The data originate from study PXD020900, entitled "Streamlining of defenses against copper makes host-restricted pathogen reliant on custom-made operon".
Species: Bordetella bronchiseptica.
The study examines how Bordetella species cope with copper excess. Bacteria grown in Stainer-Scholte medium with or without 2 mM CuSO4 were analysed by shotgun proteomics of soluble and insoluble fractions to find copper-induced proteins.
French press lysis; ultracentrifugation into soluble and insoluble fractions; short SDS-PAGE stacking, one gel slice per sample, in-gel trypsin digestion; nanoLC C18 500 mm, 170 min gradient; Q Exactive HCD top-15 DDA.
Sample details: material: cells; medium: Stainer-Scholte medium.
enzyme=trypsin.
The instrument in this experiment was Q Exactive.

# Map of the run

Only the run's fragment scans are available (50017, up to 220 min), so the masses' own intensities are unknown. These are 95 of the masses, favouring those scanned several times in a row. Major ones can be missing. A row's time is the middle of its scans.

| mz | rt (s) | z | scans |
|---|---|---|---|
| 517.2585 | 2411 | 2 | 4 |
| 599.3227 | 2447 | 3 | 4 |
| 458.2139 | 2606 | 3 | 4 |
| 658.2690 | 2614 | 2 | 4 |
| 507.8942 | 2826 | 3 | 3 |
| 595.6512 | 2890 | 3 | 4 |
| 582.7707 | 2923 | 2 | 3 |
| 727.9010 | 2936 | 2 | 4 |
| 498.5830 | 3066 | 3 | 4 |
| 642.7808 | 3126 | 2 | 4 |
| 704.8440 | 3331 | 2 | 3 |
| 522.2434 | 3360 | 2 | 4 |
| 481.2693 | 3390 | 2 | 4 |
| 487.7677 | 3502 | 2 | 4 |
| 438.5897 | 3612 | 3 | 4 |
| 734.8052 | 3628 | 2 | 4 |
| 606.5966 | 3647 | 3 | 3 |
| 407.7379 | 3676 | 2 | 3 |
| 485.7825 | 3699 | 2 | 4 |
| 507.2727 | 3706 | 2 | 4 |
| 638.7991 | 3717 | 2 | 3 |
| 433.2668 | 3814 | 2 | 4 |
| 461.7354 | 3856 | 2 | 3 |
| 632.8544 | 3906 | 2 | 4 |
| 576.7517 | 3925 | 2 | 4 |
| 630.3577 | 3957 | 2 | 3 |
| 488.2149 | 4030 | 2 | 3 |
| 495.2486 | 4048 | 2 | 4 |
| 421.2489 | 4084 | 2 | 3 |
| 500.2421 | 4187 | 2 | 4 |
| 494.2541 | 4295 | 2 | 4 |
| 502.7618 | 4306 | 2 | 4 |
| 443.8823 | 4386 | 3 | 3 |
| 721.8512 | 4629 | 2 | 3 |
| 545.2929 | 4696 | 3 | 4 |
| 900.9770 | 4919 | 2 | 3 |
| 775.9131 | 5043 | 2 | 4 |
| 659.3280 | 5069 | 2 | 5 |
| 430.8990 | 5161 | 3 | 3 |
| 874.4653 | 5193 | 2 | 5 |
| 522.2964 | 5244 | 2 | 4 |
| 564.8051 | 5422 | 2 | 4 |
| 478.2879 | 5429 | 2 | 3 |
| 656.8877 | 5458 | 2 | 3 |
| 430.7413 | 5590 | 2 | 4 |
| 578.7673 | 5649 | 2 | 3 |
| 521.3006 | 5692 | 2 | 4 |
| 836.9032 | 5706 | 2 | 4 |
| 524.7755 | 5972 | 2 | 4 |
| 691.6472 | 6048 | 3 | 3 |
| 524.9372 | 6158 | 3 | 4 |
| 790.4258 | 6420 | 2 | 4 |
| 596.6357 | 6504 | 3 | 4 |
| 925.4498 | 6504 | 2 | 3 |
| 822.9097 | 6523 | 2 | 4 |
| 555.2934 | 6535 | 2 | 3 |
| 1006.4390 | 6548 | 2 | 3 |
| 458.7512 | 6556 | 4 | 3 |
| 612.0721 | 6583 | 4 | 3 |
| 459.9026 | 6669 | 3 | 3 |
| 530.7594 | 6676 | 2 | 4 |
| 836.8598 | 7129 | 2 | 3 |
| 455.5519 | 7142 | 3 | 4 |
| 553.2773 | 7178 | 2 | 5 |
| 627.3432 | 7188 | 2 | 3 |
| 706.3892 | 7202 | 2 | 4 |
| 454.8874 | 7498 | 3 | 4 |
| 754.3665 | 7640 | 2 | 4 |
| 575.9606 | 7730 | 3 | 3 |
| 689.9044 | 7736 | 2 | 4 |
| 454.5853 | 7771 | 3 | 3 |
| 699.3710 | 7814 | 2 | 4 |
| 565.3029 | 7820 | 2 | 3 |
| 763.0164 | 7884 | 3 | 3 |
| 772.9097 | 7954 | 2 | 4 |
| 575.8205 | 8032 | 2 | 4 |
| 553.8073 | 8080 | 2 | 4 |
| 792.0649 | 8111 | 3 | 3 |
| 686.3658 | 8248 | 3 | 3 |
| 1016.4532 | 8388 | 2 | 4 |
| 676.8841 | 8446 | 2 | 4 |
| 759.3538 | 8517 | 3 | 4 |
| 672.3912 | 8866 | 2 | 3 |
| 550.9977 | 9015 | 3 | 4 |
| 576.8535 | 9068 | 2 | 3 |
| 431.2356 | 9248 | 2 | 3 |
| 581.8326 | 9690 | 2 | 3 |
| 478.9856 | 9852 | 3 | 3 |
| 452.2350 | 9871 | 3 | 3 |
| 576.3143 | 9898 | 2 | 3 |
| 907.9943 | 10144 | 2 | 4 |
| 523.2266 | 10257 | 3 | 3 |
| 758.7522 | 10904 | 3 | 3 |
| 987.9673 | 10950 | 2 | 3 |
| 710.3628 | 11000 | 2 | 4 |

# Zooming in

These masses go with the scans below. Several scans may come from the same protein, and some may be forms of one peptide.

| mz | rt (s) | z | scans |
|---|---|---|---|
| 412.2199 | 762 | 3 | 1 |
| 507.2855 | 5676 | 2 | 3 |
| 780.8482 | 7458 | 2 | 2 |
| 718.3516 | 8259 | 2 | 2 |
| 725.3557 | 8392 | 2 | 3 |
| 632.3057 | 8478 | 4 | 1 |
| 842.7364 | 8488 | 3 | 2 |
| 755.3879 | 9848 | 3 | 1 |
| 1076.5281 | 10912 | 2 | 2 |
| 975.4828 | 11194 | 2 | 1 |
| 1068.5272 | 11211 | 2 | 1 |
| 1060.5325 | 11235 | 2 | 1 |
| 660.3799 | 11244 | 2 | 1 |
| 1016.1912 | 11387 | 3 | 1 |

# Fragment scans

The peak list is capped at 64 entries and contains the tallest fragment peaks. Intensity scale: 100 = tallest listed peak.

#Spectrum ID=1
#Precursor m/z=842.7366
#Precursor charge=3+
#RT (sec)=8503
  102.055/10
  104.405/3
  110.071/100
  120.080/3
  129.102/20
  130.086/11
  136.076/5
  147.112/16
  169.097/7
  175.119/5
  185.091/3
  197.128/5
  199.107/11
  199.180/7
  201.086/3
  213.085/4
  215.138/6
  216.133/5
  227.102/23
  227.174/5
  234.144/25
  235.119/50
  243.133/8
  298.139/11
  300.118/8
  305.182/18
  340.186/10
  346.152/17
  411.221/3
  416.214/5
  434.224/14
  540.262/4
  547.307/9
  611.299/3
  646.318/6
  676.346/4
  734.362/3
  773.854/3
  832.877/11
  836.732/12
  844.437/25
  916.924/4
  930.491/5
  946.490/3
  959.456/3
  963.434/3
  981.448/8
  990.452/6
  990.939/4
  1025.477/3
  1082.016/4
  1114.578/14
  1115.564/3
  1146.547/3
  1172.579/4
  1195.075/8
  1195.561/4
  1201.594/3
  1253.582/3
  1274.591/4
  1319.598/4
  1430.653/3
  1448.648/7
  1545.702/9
Peptide: HPEIVAYRDLDEEDPAEIEASK, confident, 99%
What each peak is:
- imm. E, 102.055
- imm. H, 110.071
- y1-H2O, 129.102
- y1-NH3, 130.086
- imm. Y, 136.076
- y1, 147.112
- PA internal, 169.097
- DP-CO internal, 185.091
- PE-CO internal, 199.107
- AE internal, 201.086
- DP internal, 213.085
- EI-CO internal, 215.138
- y2-H2O, 216.133
- PE internal, 227.102
- y2, 234.144
- b2, 235.119
- EI internal, 243.133
- PAE internal, 298.139
- y3, 305.182
- PEI internal, 340.186
- b3-H2O, 346.152
- PAEI internal, 411.221
- y4-H2O, 416.214
- y4, 434.224
- PAEIE internal, 540.262
- y5, 547.307
- PAEIEA internal, 611.299
- b11-H2O++, 646.318
- y6, 676.346
- b14-H2O++, 832.877
- parent-H2O+++, 836.732
- y8, 844.437
- b16-H2O++, 916.924
- y9, 959.456
- b17-H2O++, 981.448
- b17++, 990.452
- y18++, 1025.477
- y19++, 1082.016
- y20++, 1146.547
- y21++, 1195.075

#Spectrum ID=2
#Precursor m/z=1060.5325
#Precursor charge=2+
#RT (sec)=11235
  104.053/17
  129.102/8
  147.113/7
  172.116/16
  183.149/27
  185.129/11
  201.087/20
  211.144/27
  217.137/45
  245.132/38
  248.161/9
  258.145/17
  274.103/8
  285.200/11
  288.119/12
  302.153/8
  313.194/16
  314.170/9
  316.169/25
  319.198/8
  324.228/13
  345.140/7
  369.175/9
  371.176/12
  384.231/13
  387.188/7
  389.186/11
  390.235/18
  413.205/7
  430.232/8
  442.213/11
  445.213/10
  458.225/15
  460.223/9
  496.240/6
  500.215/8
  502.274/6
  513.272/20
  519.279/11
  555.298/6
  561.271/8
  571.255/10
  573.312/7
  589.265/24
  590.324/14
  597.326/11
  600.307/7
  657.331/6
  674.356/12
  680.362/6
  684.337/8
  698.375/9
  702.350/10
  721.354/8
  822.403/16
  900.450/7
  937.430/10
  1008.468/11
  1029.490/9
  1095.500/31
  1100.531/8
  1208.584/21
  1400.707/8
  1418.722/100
Peptide: MLAESGLPIISADTMAEAATK, confident, 99%
What each peak is:
- imm. M, 104.053
- y1-H2O, 129.102
- y1, 147.113
- LP-CO internal, 183.149
- LA internal, 185.129
- AE internal, 201.087
- LP internal, 211.144
- a2, 217.137
- b2, 245.132
- y2, 248.161
- SGL internal, 258.145
- ESG internal, 274.103
- AES internal, 288.119
- LAE internal, 314.170
- b3, 316.169
- y3, 319.198
- LPI internal, 324.228
- AESG internal, 345.140
- ESGL internal, 387.188
- y4, 390.235
- b4, 445.213
- y5, 519.279
- a6, 561.271
- b6-H2O, 571.255
- b6, 589.265
- PIISAD internal, 597.326
- a7, 674.356
- b7-H2O, 684.337
- b7, 702.350
- y7, 721.354
- y8, 822.403
- y9, 937.430
- y10, 1008.468
- y11, 1095.500
- y12, 1208.584
- y14-H2O, 1400.707
- y14, 1418.722

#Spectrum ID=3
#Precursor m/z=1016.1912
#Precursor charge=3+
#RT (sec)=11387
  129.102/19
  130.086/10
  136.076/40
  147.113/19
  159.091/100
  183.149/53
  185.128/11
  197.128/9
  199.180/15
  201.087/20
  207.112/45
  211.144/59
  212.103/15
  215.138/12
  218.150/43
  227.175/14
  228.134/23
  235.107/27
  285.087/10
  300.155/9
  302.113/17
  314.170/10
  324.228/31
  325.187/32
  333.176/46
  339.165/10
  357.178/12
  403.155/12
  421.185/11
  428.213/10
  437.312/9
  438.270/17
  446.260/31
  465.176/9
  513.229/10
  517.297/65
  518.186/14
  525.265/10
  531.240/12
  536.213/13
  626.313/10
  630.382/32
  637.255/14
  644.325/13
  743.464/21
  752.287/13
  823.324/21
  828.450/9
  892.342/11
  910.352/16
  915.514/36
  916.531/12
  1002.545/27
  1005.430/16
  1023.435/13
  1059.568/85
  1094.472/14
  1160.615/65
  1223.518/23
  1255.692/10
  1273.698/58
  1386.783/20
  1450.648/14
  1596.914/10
Peptide: AYWDTDASLAEINPLILTGSGDIIALDAK, confident, 99%
What each peak is:
- y1-H2O, 129.102
- y1-NH3, 130.086
- imm. Y, 136.076
- y1, 147.113
- imm. W, 159.091
- PL-CO internal, 183.149
- LA internal, 185.128
- LT-H2O internal, 197.128
- LI-CO internal, 199.180
- AE internal, 201.087
- a2, 207.112
- PL internal, 211.144
- NP internal, 212.103
- LT internal, 215.138
- y2, 218.150
- LI internal, 227.175
- IN internal, 228.134
- b2, 235.107
- ALD internal, 300.155
- WD internal, 302.113
- LAE internal, 314.170
- PLI internal, 324.228
- INP internal, 325.187
- y3, 333.176
- EIN-H2O internal, 339.165
- EIN internal, 357.178
- b3, 421.185
- AEIN internal, 428.213
- PLIL internal, 437.312
- INPL internal, 438.270
- y4, 446.260
- YWD internal, 465.176
- y5, 517.297
- WDTD internal, 518.186
- b4, 536.213
- y6, 630.382
- b5, 637.255
- y7, 743.464
- b6, 752.287
- b7, 823.324
- b8-H2O, 892.342
- b8, 910.352
- y9, 915.514
- y10, 1002.545
- b9-H2O, 1005.430
- b9, 1023.435
- y11, 1059.568
- b10, 1094.472
- y12, 1160.615
- b11, 1223.518
- y13-H2O, 1255.692
- y13, 1273.698
- y14, 1386.783
- b13, 1450.648
- y16, 1596.914

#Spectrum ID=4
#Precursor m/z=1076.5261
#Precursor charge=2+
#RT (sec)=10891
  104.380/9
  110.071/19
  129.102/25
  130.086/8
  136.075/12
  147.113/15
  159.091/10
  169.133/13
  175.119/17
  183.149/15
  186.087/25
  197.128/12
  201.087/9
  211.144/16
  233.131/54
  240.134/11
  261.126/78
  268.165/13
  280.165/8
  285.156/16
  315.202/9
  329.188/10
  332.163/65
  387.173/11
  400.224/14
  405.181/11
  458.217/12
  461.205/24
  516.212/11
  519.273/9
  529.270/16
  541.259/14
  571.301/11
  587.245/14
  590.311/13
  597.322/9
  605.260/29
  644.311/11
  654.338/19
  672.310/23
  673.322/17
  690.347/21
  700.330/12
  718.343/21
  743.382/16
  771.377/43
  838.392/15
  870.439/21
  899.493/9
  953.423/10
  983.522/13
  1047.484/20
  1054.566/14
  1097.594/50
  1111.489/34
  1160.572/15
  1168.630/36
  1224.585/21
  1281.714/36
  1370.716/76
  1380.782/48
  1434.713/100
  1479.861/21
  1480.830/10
Peptide: M[+15.9949]LAESGLPIISADTM[+15.9949]AEAATK, confident, 99%
What each peak is:
- y1-H2O, 129.102
- y1-NH3, 130.086
- y1, 147.113
- b2-CH4SO, 197.128
- a2, 233.131
- b2, 261.126
- b3-CH4SO, 268.165
- b3, 332.163
- b4, 461.205
- y5, 519.273
- b6-CH4SO, 541.259
- b6-H2O, 587.245
- y6, 590.311
- PIISAD internal, 597.322
- b6, 605.260
- a7, 690.347
- b7-H2O, 700.330
- b7, 718.343
- y8, 838.392
- y9, 953.423
- y11, 1111.489
- y12-CH4SO, 1160.572
- y12, 1224.585
- y14-CH4SO, 1370.716
- y14, 1434.713

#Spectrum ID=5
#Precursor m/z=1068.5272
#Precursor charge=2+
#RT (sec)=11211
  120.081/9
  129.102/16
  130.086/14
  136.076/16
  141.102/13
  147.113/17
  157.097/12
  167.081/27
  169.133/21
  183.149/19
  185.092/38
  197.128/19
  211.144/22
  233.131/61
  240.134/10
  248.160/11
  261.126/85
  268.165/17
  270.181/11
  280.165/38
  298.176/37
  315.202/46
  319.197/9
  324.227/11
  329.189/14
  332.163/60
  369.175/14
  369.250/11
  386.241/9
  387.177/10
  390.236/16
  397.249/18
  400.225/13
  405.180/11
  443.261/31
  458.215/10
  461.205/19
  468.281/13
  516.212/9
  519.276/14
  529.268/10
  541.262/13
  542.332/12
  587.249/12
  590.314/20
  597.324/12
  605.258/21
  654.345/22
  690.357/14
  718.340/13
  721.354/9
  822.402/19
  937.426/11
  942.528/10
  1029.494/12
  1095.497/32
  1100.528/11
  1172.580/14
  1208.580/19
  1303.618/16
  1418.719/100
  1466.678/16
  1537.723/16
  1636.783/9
Compared with scan 4, this peptide measures about 16.00 Da lighter. Recurring here: scan 4's b2, b3, b4, b6, b7, y1, y5 and y6. Shifted by that mass: that scan's y8 to 822.402, y9 to 937.426, y11 to 1095.497, y12 to 1208.580, y14 to 1418.719.
Peptide: M[+15.9949]LAESGLPIISADTMAEAATK, confident, 99%
What each peak is:
- y1-H2O, 129.102
- y1-NH3, 130.086
- y1, 147.113
- LP-CO internal, 183.149
- b2-CH4SO, 197.128
- LP internal, 211.144
- a2, 233.131
- y2, 248.160
- b2, 261.126
- b3-CH4SO, 268.165
- y3, 319.197
- LPI internal, 324.227
- b3, 332.163
- y4, 390.236
- b4, 461.205
- y5, 519.276
- b6-CH4SO, 541.262
- b6-H2O, 587.249
- y6, 590.314
- PIISAD internal, 597.324
- b6, 605.258
- b7-CH4SO, 654.345
- b7, 718.340
- y7, 721.354
- y8, 822.402
- y9, 937.426
- y11, 1095.497
- y12, 1208.580
- y14, 1418.719

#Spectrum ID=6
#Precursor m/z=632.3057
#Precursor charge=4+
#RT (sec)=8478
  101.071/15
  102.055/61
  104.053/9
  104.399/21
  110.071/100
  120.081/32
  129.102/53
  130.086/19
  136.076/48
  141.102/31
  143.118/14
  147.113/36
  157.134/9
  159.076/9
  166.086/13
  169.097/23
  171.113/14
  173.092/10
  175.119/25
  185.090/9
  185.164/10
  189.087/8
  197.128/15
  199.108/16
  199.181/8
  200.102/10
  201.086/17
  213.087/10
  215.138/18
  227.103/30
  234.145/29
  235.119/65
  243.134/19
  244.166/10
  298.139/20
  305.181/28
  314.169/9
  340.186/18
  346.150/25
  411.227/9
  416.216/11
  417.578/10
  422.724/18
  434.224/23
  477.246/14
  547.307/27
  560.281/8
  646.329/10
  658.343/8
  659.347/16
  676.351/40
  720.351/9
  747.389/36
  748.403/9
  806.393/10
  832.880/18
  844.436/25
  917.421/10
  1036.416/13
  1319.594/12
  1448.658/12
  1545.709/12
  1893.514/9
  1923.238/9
Same neutral mass as scan 1, in a different charge state and at about the same time. Shared peaks include scan 1's b2, y1, y2, y3, y4, y5, y6 and y8.
Peptide: HPEIVAYRDLDEEDPAEIEASK, fairly confident, 90%
What each peak is:
- imm. E, 102.055
- imm. H, 110.071
- y1-H2O, 129.102
- y1-NH3, 130.086
- imm. Y, 136.076
- PA-CO internal, 141.102
- VA-CO internal, 143.118
- y1, 147.113
- AS internal, 159.076
- PA internal, 169.097
- VA internal, 171.113
- AE-CO internal, 173.092
- DP-CO internal, 185.090
- PE-CO internal, 199.108
- AE internal, 201.086
- DP internal, 213.087
- EI-CO internal, 215.138
- PE internal, 227.103
- y2, 234.145
- b2, 235.119
- EI internal, 243.134
- PAE internal, 298.139
- y3, 305.181
- AEI internal, 314.169
- PEI internal, 340.186
- b3-H2O, 346.150
- PAEI internal, 411.227
- y4-H2O, 416.216
- y8++, 422.724
- y4, 434.224
- b4, 477.246
- y5, 547.307
- b11-H2O++, 646.329
- y6-H2O, 658.343
- y6, 676.351
- y7, 747.389
- b14-H2O++, 832.880
- y8, 844.436
- b16-NH3++, 917.421

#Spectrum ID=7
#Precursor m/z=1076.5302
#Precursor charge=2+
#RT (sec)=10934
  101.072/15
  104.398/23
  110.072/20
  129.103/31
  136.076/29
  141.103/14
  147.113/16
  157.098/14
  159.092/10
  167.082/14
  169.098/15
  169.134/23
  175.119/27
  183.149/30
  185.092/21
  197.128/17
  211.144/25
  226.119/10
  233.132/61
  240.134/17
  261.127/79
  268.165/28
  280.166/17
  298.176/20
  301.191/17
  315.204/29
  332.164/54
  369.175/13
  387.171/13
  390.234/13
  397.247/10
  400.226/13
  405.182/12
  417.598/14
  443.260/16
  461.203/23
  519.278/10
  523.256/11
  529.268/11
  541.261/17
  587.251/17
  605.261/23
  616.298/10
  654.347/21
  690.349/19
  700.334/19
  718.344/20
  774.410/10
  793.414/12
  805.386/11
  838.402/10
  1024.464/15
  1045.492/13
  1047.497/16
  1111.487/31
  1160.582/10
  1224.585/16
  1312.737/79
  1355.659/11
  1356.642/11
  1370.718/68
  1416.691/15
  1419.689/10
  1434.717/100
The same precursor as scan 4. Recurring here: scan 4's b6, b7, y1, y5, y8, y11, y12 and y14.
Peptide: M[+15.9949]LAESGLPIISADTM[+15.9949]AEAATK, confident, 99%
What each peak is:
- y1-H2O, 129.103
- y1, 147.113
- b2-CH4SO, 197.128
- a2, 233.132
- b2, 261.127
- b3-CH4SO, 268.165
- y3-H2O, 301.191
- b3, 332.164
- y4, 390.234
- b4, 461.203
- y5, 519.278
- b6-CH4SO, 541.261
- b6-H2O, 587.251
- b6, 605.261
- b7-CH4SO, 654.347
- a7, 690.349
- b7-H2O, 700.334
- b7, 718.344
- y15++, 774.410
- y8, 838.402
- y10, 1024.464
- y11-CH4SO, 1047.497
- y11, 1111.487
- y12-CH4SO, 1160.582
- y12, 1224.585
- y14-CH4SO, 1370.718
- y14-H2O, 1416.691
- y14, 1434.717

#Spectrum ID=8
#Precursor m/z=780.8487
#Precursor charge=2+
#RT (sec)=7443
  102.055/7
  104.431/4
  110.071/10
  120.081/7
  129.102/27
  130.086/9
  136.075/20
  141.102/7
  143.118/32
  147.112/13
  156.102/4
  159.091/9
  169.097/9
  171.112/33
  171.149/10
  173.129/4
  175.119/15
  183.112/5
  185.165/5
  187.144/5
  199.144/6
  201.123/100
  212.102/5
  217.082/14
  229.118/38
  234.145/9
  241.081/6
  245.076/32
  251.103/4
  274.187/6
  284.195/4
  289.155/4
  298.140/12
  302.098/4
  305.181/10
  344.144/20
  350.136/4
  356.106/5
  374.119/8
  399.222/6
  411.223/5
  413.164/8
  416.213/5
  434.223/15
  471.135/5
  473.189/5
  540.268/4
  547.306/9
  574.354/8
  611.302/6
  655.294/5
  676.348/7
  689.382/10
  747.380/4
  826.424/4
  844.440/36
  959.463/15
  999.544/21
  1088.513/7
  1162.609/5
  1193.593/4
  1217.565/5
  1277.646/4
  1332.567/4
Against scan 1, the neutral mass is about 965.51 Da lighter. The peaks in common include scan 1's y1, y2, y3, y4, y5, y6, y8 and y9.
Peptide: DLDEEDPAEIEASK, confident, 99%
What each peak is:
- imm. E, 102.055
- y1-H2O, 129.102
- y1-NH3, 130.086
- PA-CO internal, 141.102
- y1, 147.112
- PA internal, 169.097
- a2, 201.123
- DE-CO internal, 217.082
- b2, 229.118
- y2, 234.145
- DE internal, 245.076
- PAE internal, 298.140
- y3, 305.181
- b3, 344.144
- DEE-H2O internal, 356.106
- DEE internal, 374.119
- PAEI internal, 411.223
- EDPA internal, 413.164
- y4-H2O, 416.213
- y4, 434.223
- b4, 473.189
- PAEIE internal, 540.268
- y5, 547.306
- PAEIEA internal, 611.302
- y6, 676.348
- y7, 747.380
- y8-H2O, 826.424
- y8, 844.440
- y9, 959.463
- y10, 1088.513
- y11, 1217.565
- y12, 1332.567

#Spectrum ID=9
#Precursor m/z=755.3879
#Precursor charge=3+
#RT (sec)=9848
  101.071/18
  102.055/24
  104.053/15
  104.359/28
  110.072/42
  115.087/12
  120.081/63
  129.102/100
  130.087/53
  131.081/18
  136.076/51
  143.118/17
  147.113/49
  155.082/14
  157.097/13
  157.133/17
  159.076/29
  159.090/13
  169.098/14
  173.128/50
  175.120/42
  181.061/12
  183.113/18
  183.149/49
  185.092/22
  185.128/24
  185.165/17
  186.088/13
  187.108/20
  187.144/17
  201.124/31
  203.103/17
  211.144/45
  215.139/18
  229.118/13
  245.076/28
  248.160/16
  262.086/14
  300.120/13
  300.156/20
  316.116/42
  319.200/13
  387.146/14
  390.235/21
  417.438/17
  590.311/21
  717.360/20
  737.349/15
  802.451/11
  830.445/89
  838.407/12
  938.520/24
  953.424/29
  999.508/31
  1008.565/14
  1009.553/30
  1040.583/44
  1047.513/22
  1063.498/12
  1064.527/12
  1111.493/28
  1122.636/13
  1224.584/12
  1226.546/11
Against scan 7, the neutral mass is about 112.10 Da heavier. The peaks in common include that scan's y1, y4, y11 and y12. Moved by the same mass: scan 7's b6 to 717.360 (b7 here), b7 to 830.445 (b8 here).
Peptide: KMLAESGLPIISADTM[+15.9949]AEAATK, confident, 99%
What each peak is:
- imm. E, 102.055
- imm. M, 104.053
- y1-H2O, 129.102
- y1-NH3, 130.087
- y1, 147.113
- y4-NH3++, 187.108
- y2, 248.160
- y3, 319.200
- y4, 390.235
- y6, 590.311
- b7, 717.360
- y7, 737.349
- a8, 802.451
- b8, 830.445
- y9, 953.424
- b10, 1040.583
- y11, 1111.493
- y12, 1224.584

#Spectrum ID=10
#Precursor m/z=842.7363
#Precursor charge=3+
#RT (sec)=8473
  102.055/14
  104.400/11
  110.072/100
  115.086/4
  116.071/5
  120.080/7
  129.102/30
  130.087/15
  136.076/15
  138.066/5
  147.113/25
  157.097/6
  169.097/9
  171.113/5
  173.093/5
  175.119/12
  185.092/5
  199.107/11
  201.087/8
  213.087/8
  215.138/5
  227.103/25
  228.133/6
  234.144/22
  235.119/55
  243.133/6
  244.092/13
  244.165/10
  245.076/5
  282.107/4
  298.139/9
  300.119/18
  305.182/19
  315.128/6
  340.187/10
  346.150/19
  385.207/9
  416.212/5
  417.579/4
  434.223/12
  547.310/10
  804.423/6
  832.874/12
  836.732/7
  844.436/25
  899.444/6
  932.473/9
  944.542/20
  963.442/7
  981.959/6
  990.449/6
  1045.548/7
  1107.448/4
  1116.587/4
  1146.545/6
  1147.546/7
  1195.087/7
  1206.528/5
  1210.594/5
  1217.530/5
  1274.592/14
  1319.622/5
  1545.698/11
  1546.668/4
The same precursor as scan 1. Shared peaks include that scan's b17++, y1, y2, y3, y4, y5, y8 and y20++.
Peptide: HPEIVAYRDLDEEDPAEIEASK, fairly confident, 90%
What each peak is:
- imm. E, 102.055
- imm. H, 110.072
- y1-H2O, 129.102
- y1-NH3, 130.087
- imm. Y, 136.076
- y1, 147.113
- PA internal, 169.097
- VA internal, 171.113
- AE-CO internal, 173.093
- DP-CO internal, 185.092
- PE-CO internal, 199.107
- AE internal, 201.087
- DP internal, 213.087
- EI-CO internal, 215.138
- PE internal, 227.103
- y2, 234.144
- b2, 235.119
- EI internal, 243.133
- DE internal, 245.076
- PAE internal, 298.139
- y3, 305.182
- PEI internal, 340.187
- b3-H2O, 346.150
- y4-H2O, 416.212
- y4, 434.223
- y5, 547.310
- b14-H2O++, 832.874
- parent-H2O+++, 836.732
- y8, 844.436
- b17++, 990.449
- y20++, 1146.545

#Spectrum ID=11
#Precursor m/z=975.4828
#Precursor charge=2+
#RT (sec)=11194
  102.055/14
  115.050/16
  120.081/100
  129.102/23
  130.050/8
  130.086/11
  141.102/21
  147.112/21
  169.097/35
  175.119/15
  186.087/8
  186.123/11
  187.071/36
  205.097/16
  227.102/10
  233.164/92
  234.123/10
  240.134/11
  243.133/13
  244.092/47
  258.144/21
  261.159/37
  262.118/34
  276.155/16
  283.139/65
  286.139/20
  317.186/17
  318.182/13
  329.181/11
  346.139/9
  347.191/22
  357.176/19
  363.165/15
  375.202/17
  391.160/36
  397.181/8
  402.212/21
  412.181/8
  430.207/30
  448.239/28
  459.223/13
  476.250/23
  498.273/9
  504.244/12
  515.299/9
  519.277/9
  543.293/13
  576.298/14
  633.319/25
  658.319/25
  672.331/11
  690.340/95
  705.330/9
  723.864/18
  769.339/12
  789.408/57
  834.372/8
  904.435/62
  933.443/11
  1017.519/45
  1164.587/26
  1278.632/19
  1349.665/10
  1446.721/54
Peptide: LFGGEPANFLDVGGGATAEK, confident, 99%
What each peak is:
- imm. E, 102.055
- GG internal, 115.050
- imm. F, 120.081
- y1-H2O, 129.102
- y1-NH3, 130.086
- PA-CO internal, 141.102
- y1, 147.112
- PA internal, 169.097
- AN internal, 186.087
- GE internal, 187.071
- FG internal, 205.097
- EP internal, 227.102
- a2, 233.164
- NF-CO internal, 234.123
- GGE internal, 244.092
- y2-H2O, 258.144
- b2, 261.159
- NF internal, 262.118
- y2, 276.155
- PAN internal, 283.139
- b3, 318.182
- y3-H2O, 329.181
- y3, 347.191
- b4, 375.202
- FGGE internal, 391.160
- EPAN internal, 412.181
- PANF internal, 430.207
- y4, 448.239
- a5, 476.250
- b5, 504.244
- y5, 519.277
- PANFL internal, 543.293
- y6, 576.298
- y7, 633.319
- PANFLD internal, 658.319
- b7, 672.331
- y8, 690.340
- y15++, 723.864
- y9, 789.408
- y10, 904.435
- b9, 933.443
- y11, 1017.519
- y12, 1164.587
- y13, 1278.632
- y14, 1349.665
- y15, 1446.721

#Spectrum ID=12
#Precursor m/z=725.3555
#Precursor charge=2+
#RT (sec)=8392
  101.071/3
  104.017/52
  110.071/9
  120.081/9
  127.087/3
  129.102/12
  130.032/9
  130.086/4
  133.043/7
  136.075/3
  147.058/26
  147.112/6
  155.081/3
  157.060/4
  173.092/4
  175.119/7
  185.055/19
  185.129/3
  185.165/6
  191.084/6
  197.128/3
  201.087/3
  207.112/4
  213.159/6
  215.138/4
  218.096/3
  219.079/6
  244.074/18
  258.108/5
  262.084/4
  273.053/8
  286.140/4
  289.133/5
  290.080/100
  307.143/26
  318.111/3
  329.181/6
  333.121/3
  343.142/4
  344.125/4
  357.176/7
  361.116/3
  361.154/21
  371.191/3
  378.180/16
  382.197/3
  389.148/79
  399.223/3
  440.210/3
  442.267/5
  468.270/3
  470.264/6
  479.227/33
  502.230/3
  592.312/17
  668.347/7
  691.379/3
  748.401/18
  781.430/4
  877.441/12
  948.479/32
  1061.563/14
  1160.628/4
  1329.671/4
Peptide: C[+71.0371]DVIAEGVITAC[+57.0215]K, leaning, 70%
What each peak is:
- y1-H2O, 129.102
- y1-NH3, 130.086
- imm. C(cam), 133.043
- a1, 147.058
- y1, 147.112
- TA-H2O internal, 155.081
- TA internal, 173.092
- IA internal, 185.129
- VI-CO internal, 185.165
- IT-H2O internal, 197.128
- AE internal, 201.087
- VI internal, 213.159
- IT internal, 215.138
- AEG internal, 258.108
- a2, 262.084
- EGV internal, 286.140
- y2-H2O, 289.133
- b2, 290.080
- y2, 307.143
- TAC[+57.0215] internal, 333.121
- AEGV internal, 357.176
- a3, 361.154
- IAEG internal, 371.191
- y3, 378.180
- b3, 389.148
- DVIA internal, 399.223
- y4, 479.227
- b4, 502.230
- y5, 592.312
- y6, 691.379
- y7, 748.401
- y8, 877.441
- y9, 948.479
- y10, 1061.563
- y11, 1160.628

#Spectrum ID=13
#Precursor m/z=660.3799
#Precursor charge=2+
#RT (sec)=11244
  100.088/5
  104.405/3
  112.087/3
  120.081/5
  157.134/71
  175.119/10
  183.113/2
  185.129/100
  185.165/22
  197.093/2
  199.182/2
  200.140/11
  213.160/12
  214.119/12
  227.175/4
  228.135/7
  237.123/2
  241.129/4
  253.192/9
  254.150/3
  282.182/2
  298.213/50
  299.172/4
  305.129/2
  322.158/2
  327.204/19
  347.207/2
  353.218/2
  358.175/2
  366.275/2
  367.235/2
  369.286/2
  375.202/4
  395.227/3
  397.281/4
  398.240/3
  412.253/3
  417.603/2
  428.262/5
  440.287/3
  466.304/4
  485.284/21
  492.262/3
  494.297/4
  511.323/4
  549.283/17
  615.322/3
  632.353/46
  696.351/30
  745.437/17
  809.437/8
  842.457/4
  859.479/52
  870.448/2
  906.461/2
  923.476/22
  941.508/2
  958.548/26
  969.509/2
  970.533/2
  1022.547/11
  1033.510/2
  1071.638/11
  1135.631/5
Peptide: AILVNIFGGIM[+15.9949]R, confident, 99%
What each peak is:
- imm. R-NH3, 112.087
- imm. F, 120.081
- a2, 157.134
- y1, 175.119
- b2, 185.129
- LV-CO internal, 185.165
- IL-CO internal, 199.182
- NI-CO internal, 200.140
- LV internal, 213.160
- VN internal, 214.119
- IL internal, 227.175
- NI internal, 228.135
- b3, 298.213
- y2-NH3, 305.129
- y2, 322.158
- LVN internal, 327.204
- a4, 369.286
- NIF internal, 375.202
- b4, 397.281
- y4-CH4SO, 428.262
- ILVN internal, 440.287
- y5-CH4SO, 485.284
- y4, 492.262
- b5-NH3, 494.297
- b5, 511.323
- y5, 549.283
- y6-CH4SO, 632.353
- y6, 696.351
- y7-CH4SO, 745.437
- y7, 809.437
- y8-CH4SO, 859.479
- y8, 923.476
- y9-CH4SO, 958.548
- y9, 1022.547
- y10-CH4SO, 1071.638
- y10, 1135.631

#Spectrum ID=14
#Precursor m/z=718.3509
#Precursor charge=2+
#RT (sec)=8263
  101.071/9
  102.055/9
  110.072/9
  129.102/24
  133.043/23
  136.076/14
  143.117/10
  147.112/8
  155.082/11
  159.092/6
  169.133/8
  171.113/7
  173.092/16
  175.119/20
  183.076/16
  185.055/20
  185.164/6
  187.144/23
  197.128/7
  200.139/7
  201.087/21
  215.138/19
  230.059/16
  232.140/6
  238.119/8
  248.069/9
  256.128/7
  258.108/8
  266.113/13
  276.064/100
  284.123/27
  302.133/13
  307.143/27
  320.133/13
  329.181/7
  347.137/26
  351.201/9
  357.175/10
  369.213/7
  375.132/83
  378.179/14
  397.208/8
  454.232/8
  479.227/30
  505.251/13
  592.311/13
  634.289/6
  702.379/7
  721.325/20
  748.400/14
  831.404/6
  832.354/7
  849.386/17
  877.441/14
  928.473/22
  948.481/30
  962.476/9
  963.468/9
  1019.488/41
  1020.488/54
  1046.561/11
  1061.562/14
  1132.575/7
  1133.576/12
Peptide: C[+57.0215]DVIAEGVITAC[+57.0215]K, confident, 99%
What each peak is:
- imm. E, 102.055
- y1-H2O, 129.102
- a1, 133.043
- y1, 147.112
- a2, 248.069
- AEG internal, 258.108
- b2, 276.064
- y2, 307.143
- a3, 347.137
- AEGV internal, 357.175
- b3, 375.132
- y3, 378.179
- y4, 479.227
- y5, 592.311
- y7, 748.400
- y8, 877.441
- y9, 948.481
- y10, 1061.562

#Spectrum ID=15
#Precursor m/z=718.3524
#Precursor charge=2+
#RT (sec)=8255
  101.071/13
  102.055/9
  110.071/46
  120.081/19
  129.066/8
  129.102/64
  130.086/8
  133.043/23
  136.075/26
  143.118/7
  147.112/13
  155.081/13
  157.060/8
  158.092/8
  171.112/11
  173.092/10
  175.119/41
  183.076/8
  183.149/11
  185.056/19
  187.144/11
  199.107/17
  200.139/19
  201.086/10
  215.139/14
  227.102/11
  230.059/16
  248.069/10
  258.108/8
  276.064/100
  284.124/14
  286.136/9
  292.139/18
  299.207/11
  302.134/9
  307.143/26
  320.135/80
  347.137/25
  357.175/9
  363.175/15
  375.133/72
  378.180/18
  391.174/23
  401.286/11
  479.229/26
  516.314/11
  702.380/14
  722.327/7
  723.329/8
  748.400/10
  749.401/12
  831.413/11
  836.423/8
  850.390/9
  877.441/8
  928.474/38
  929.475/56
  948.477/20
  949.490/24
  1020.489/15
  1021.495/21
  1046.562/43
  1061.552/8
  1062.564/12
The same precursor as scan 14 and at about the same time. Recurring here: scan 14's b3, y1, y2, y3, y4, y7, y8 and y9.
Peptide: C[+57.0215]DVIAEGVITAC[+57.0215]K, confident, 99%
What each peak is:
- imm. E, 102.055
- y1-H2O, 129.102
- y1-NH3, 130.086
- a1, 133.043
- y1, 147.112
- a2, 248.069
- AEG internal, 258.108
- b2, 276.064
- y2, 307.143
- a3, 347.137
- AEGV internal, 357.175
- b3, 375.133
- y3, 378.180
- y4, 479.229
- y7, 748.400
- y8, 877.441
- y9, 948.477

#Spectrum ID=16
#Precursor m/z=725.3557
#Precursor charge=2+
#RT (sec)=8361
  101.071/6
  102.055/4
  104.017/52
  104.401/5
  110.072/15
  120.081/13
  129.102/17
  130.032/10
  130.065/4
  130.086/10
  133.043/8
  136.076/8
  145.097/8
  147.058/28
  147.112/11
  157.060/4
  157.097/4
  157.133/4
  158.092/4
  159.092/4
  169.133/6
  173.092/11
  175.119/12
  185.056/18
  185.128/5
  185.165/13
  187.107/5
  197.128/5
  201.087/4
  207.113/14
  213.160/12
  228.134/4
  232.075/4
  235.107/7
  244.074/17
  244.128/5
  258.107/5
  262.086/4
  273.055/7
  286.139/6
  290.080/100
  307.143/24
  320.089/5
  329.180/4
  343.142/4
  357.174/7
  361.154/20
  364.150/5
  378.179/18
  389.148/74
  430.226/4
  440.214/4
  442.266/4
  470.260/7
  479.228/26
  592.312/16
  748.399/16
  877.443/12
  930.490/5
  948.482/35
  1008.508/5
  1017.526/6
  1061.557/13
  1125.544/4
Peptide: no reliable match

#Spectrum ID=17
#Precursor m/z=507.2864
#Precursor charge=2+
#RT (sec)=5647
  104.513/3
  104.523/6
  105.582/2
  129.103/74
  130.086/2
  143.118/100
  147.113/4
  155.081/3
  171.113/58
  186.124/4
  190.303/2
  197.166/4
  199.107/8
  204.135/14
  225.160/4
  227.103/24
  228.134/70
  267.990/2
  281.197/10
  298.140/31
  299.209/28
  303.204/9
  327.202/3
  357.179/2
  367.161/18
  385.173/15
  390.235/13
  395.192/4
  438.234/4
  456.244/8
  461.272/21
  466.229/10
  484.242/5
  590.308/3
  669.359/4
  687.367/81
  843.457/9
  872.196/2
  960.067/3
Peptide: GIGVPEASVGK, confident, 99%
What each peak is:
- y1-H2O, 129.103
- y1-NH3, 130.086
- a2, 143.118
- y1, 147.113
- b2, 171.113
- y2-H2O, 186.124
- PE-CO internal, 199.107
- y2, 204.135
- PE internal, 227.103
- b3, 228.134
- PEA internal, 298.140
- a4, 299.209
- y3, 303.204
- b4, 327.202
- PEAS internal, 385.173
- y4, 390.235
- y5, 461.272
- PEASV internal, 484.242
- y7-H2O, 669.359
- y7, 687.367
- y9, 843.457

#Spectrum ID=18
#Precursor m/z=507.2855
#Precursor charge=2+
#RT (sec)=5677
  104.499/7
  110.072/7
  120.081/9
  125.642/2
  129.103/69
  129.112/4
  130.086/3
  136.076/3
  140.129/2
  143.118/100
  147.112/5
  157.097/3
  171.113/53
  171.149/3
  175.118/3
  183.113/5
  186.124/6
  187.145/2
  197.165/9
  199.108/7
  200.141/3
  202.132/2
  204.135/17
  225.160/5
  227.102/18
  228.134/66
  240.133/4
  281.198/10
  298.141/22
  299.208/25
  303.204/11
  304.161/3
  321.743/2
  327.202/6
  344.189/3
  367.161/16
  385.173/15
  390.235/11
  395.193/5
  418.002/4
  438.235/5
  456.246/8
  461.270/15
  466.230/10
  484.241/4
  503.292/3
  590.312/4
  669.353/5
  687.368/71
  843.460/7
The same precursor as scan 17. Shared peaks include that scan's b4, y1, y2, y3, y4, y5, y7 and y9.
Peptide: GIGVPEASVGK, confident, 99%
What each peak is:
- y1-H2O, 129.103
- y1-NH3, 130.086
- a2, 143.118
- y1, 147.112
- GV internal, 157.097
- b2, 171.113
- y2-H2O, 186.124
- PE-CO internal, 199.108
- a3, 200.141
- y2, 204.135
- PE internal, 227.102
- b3, 228.134
- PEA internal, 298.141
- a4, 299.208
- y3, 303.204
- b4, 327.202
- y7++, 344.189
- PEAS internal, 385.173
- y4, 390.235
- y5, 461.270
- PEASV internal, 484.241
- y6, 590.312
- y7-H2O, 669.353
- y7, 687.368
- y9, 843.460

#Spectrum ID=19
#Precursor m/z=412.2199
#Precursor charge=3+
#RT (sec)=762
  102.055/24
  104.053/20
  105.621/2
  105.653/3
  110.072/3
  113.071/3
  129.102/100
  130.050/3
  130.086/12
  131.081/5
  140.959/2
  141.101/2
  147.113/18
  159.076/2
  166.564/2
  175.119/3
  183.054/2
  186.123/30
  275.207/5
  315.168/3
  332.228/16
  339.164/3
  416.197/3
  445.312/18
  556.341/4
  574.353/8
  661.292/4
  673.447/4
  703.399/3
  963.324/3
Peptide: MKGTNEELGKK, confident, 99%
What each peak is:
- imm. E, 102.055
- imm. M, 104.053
- y1-H2O, 129.102
- y1-NH3, 130.086
- y1, 147.113
- y2, 275.207
- y3, 332.228
- y4, 445.312
- y5-H2O, 556.341
- y5, 574.353
- b6, 661.292
- y6, 703.399

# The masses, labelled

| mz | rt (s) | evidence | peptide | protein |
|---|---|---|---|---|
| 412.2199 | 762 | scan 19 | MKGTNEELGKK | sucC |
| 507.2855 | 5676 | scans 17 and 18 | GIGVPEASVGK | sucC |
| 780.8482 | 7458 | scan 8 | DLDEEDPAEIEASK | sucC |
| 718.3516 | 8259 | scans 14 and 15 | C[+57.0215]DVIAEGVITAC[+57.0215]K | sucC |
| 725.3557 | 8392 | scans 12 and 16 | C[+71.0371]DVIAEGVITAC[+57.0215]K (uncertain) | sucC, if the peptide is right |
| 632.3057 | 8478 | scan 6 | HPEIVAYRDLDEEDPAEIEASK | sucC |
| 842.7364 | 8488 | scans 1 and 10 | HPEIVAYRDLDEEDPAEIEASK | sucC |
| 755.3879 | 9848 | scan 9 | KMLAESGLPIISADTM[+15.9949]AEAATK | sucC |
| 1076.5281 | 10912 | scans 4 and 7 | M[+15.9949]LAESGLPIISADTM[+15.9949]AEAATK | sucC |
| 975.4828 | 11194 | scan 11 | LFGGEPANFLDVGGGATAEK | sucC |
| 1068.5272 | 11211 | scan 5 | M[+15.9949]LAESGLPIISADTMAEAATK | sucC |
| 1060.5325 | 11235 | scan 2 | MLAESGLPIISADTMAEAATK | sucC |
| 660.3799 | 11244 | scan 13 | AILVNIFGGIM[+15.9949]R | sucC |
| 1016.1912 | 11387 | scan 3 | AYWDTDASLAEINPLILTGSGDIIALDAK | sucC |

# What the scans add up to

- Scans 1, 2, 3, 4, 5, 6, 7, 8, 9, 10, 11, 13, 14, 15, 17, 18 and 19: 10 peptides of Succinate--CoA ligase [ADP-forming] subunit beta (sucC, Q7WKM5). These scans cover residues 166-176, 187-215, 226-247, 278-297, 313-337 and 349-380 of its 386 residues. Scan 12 may belong here too.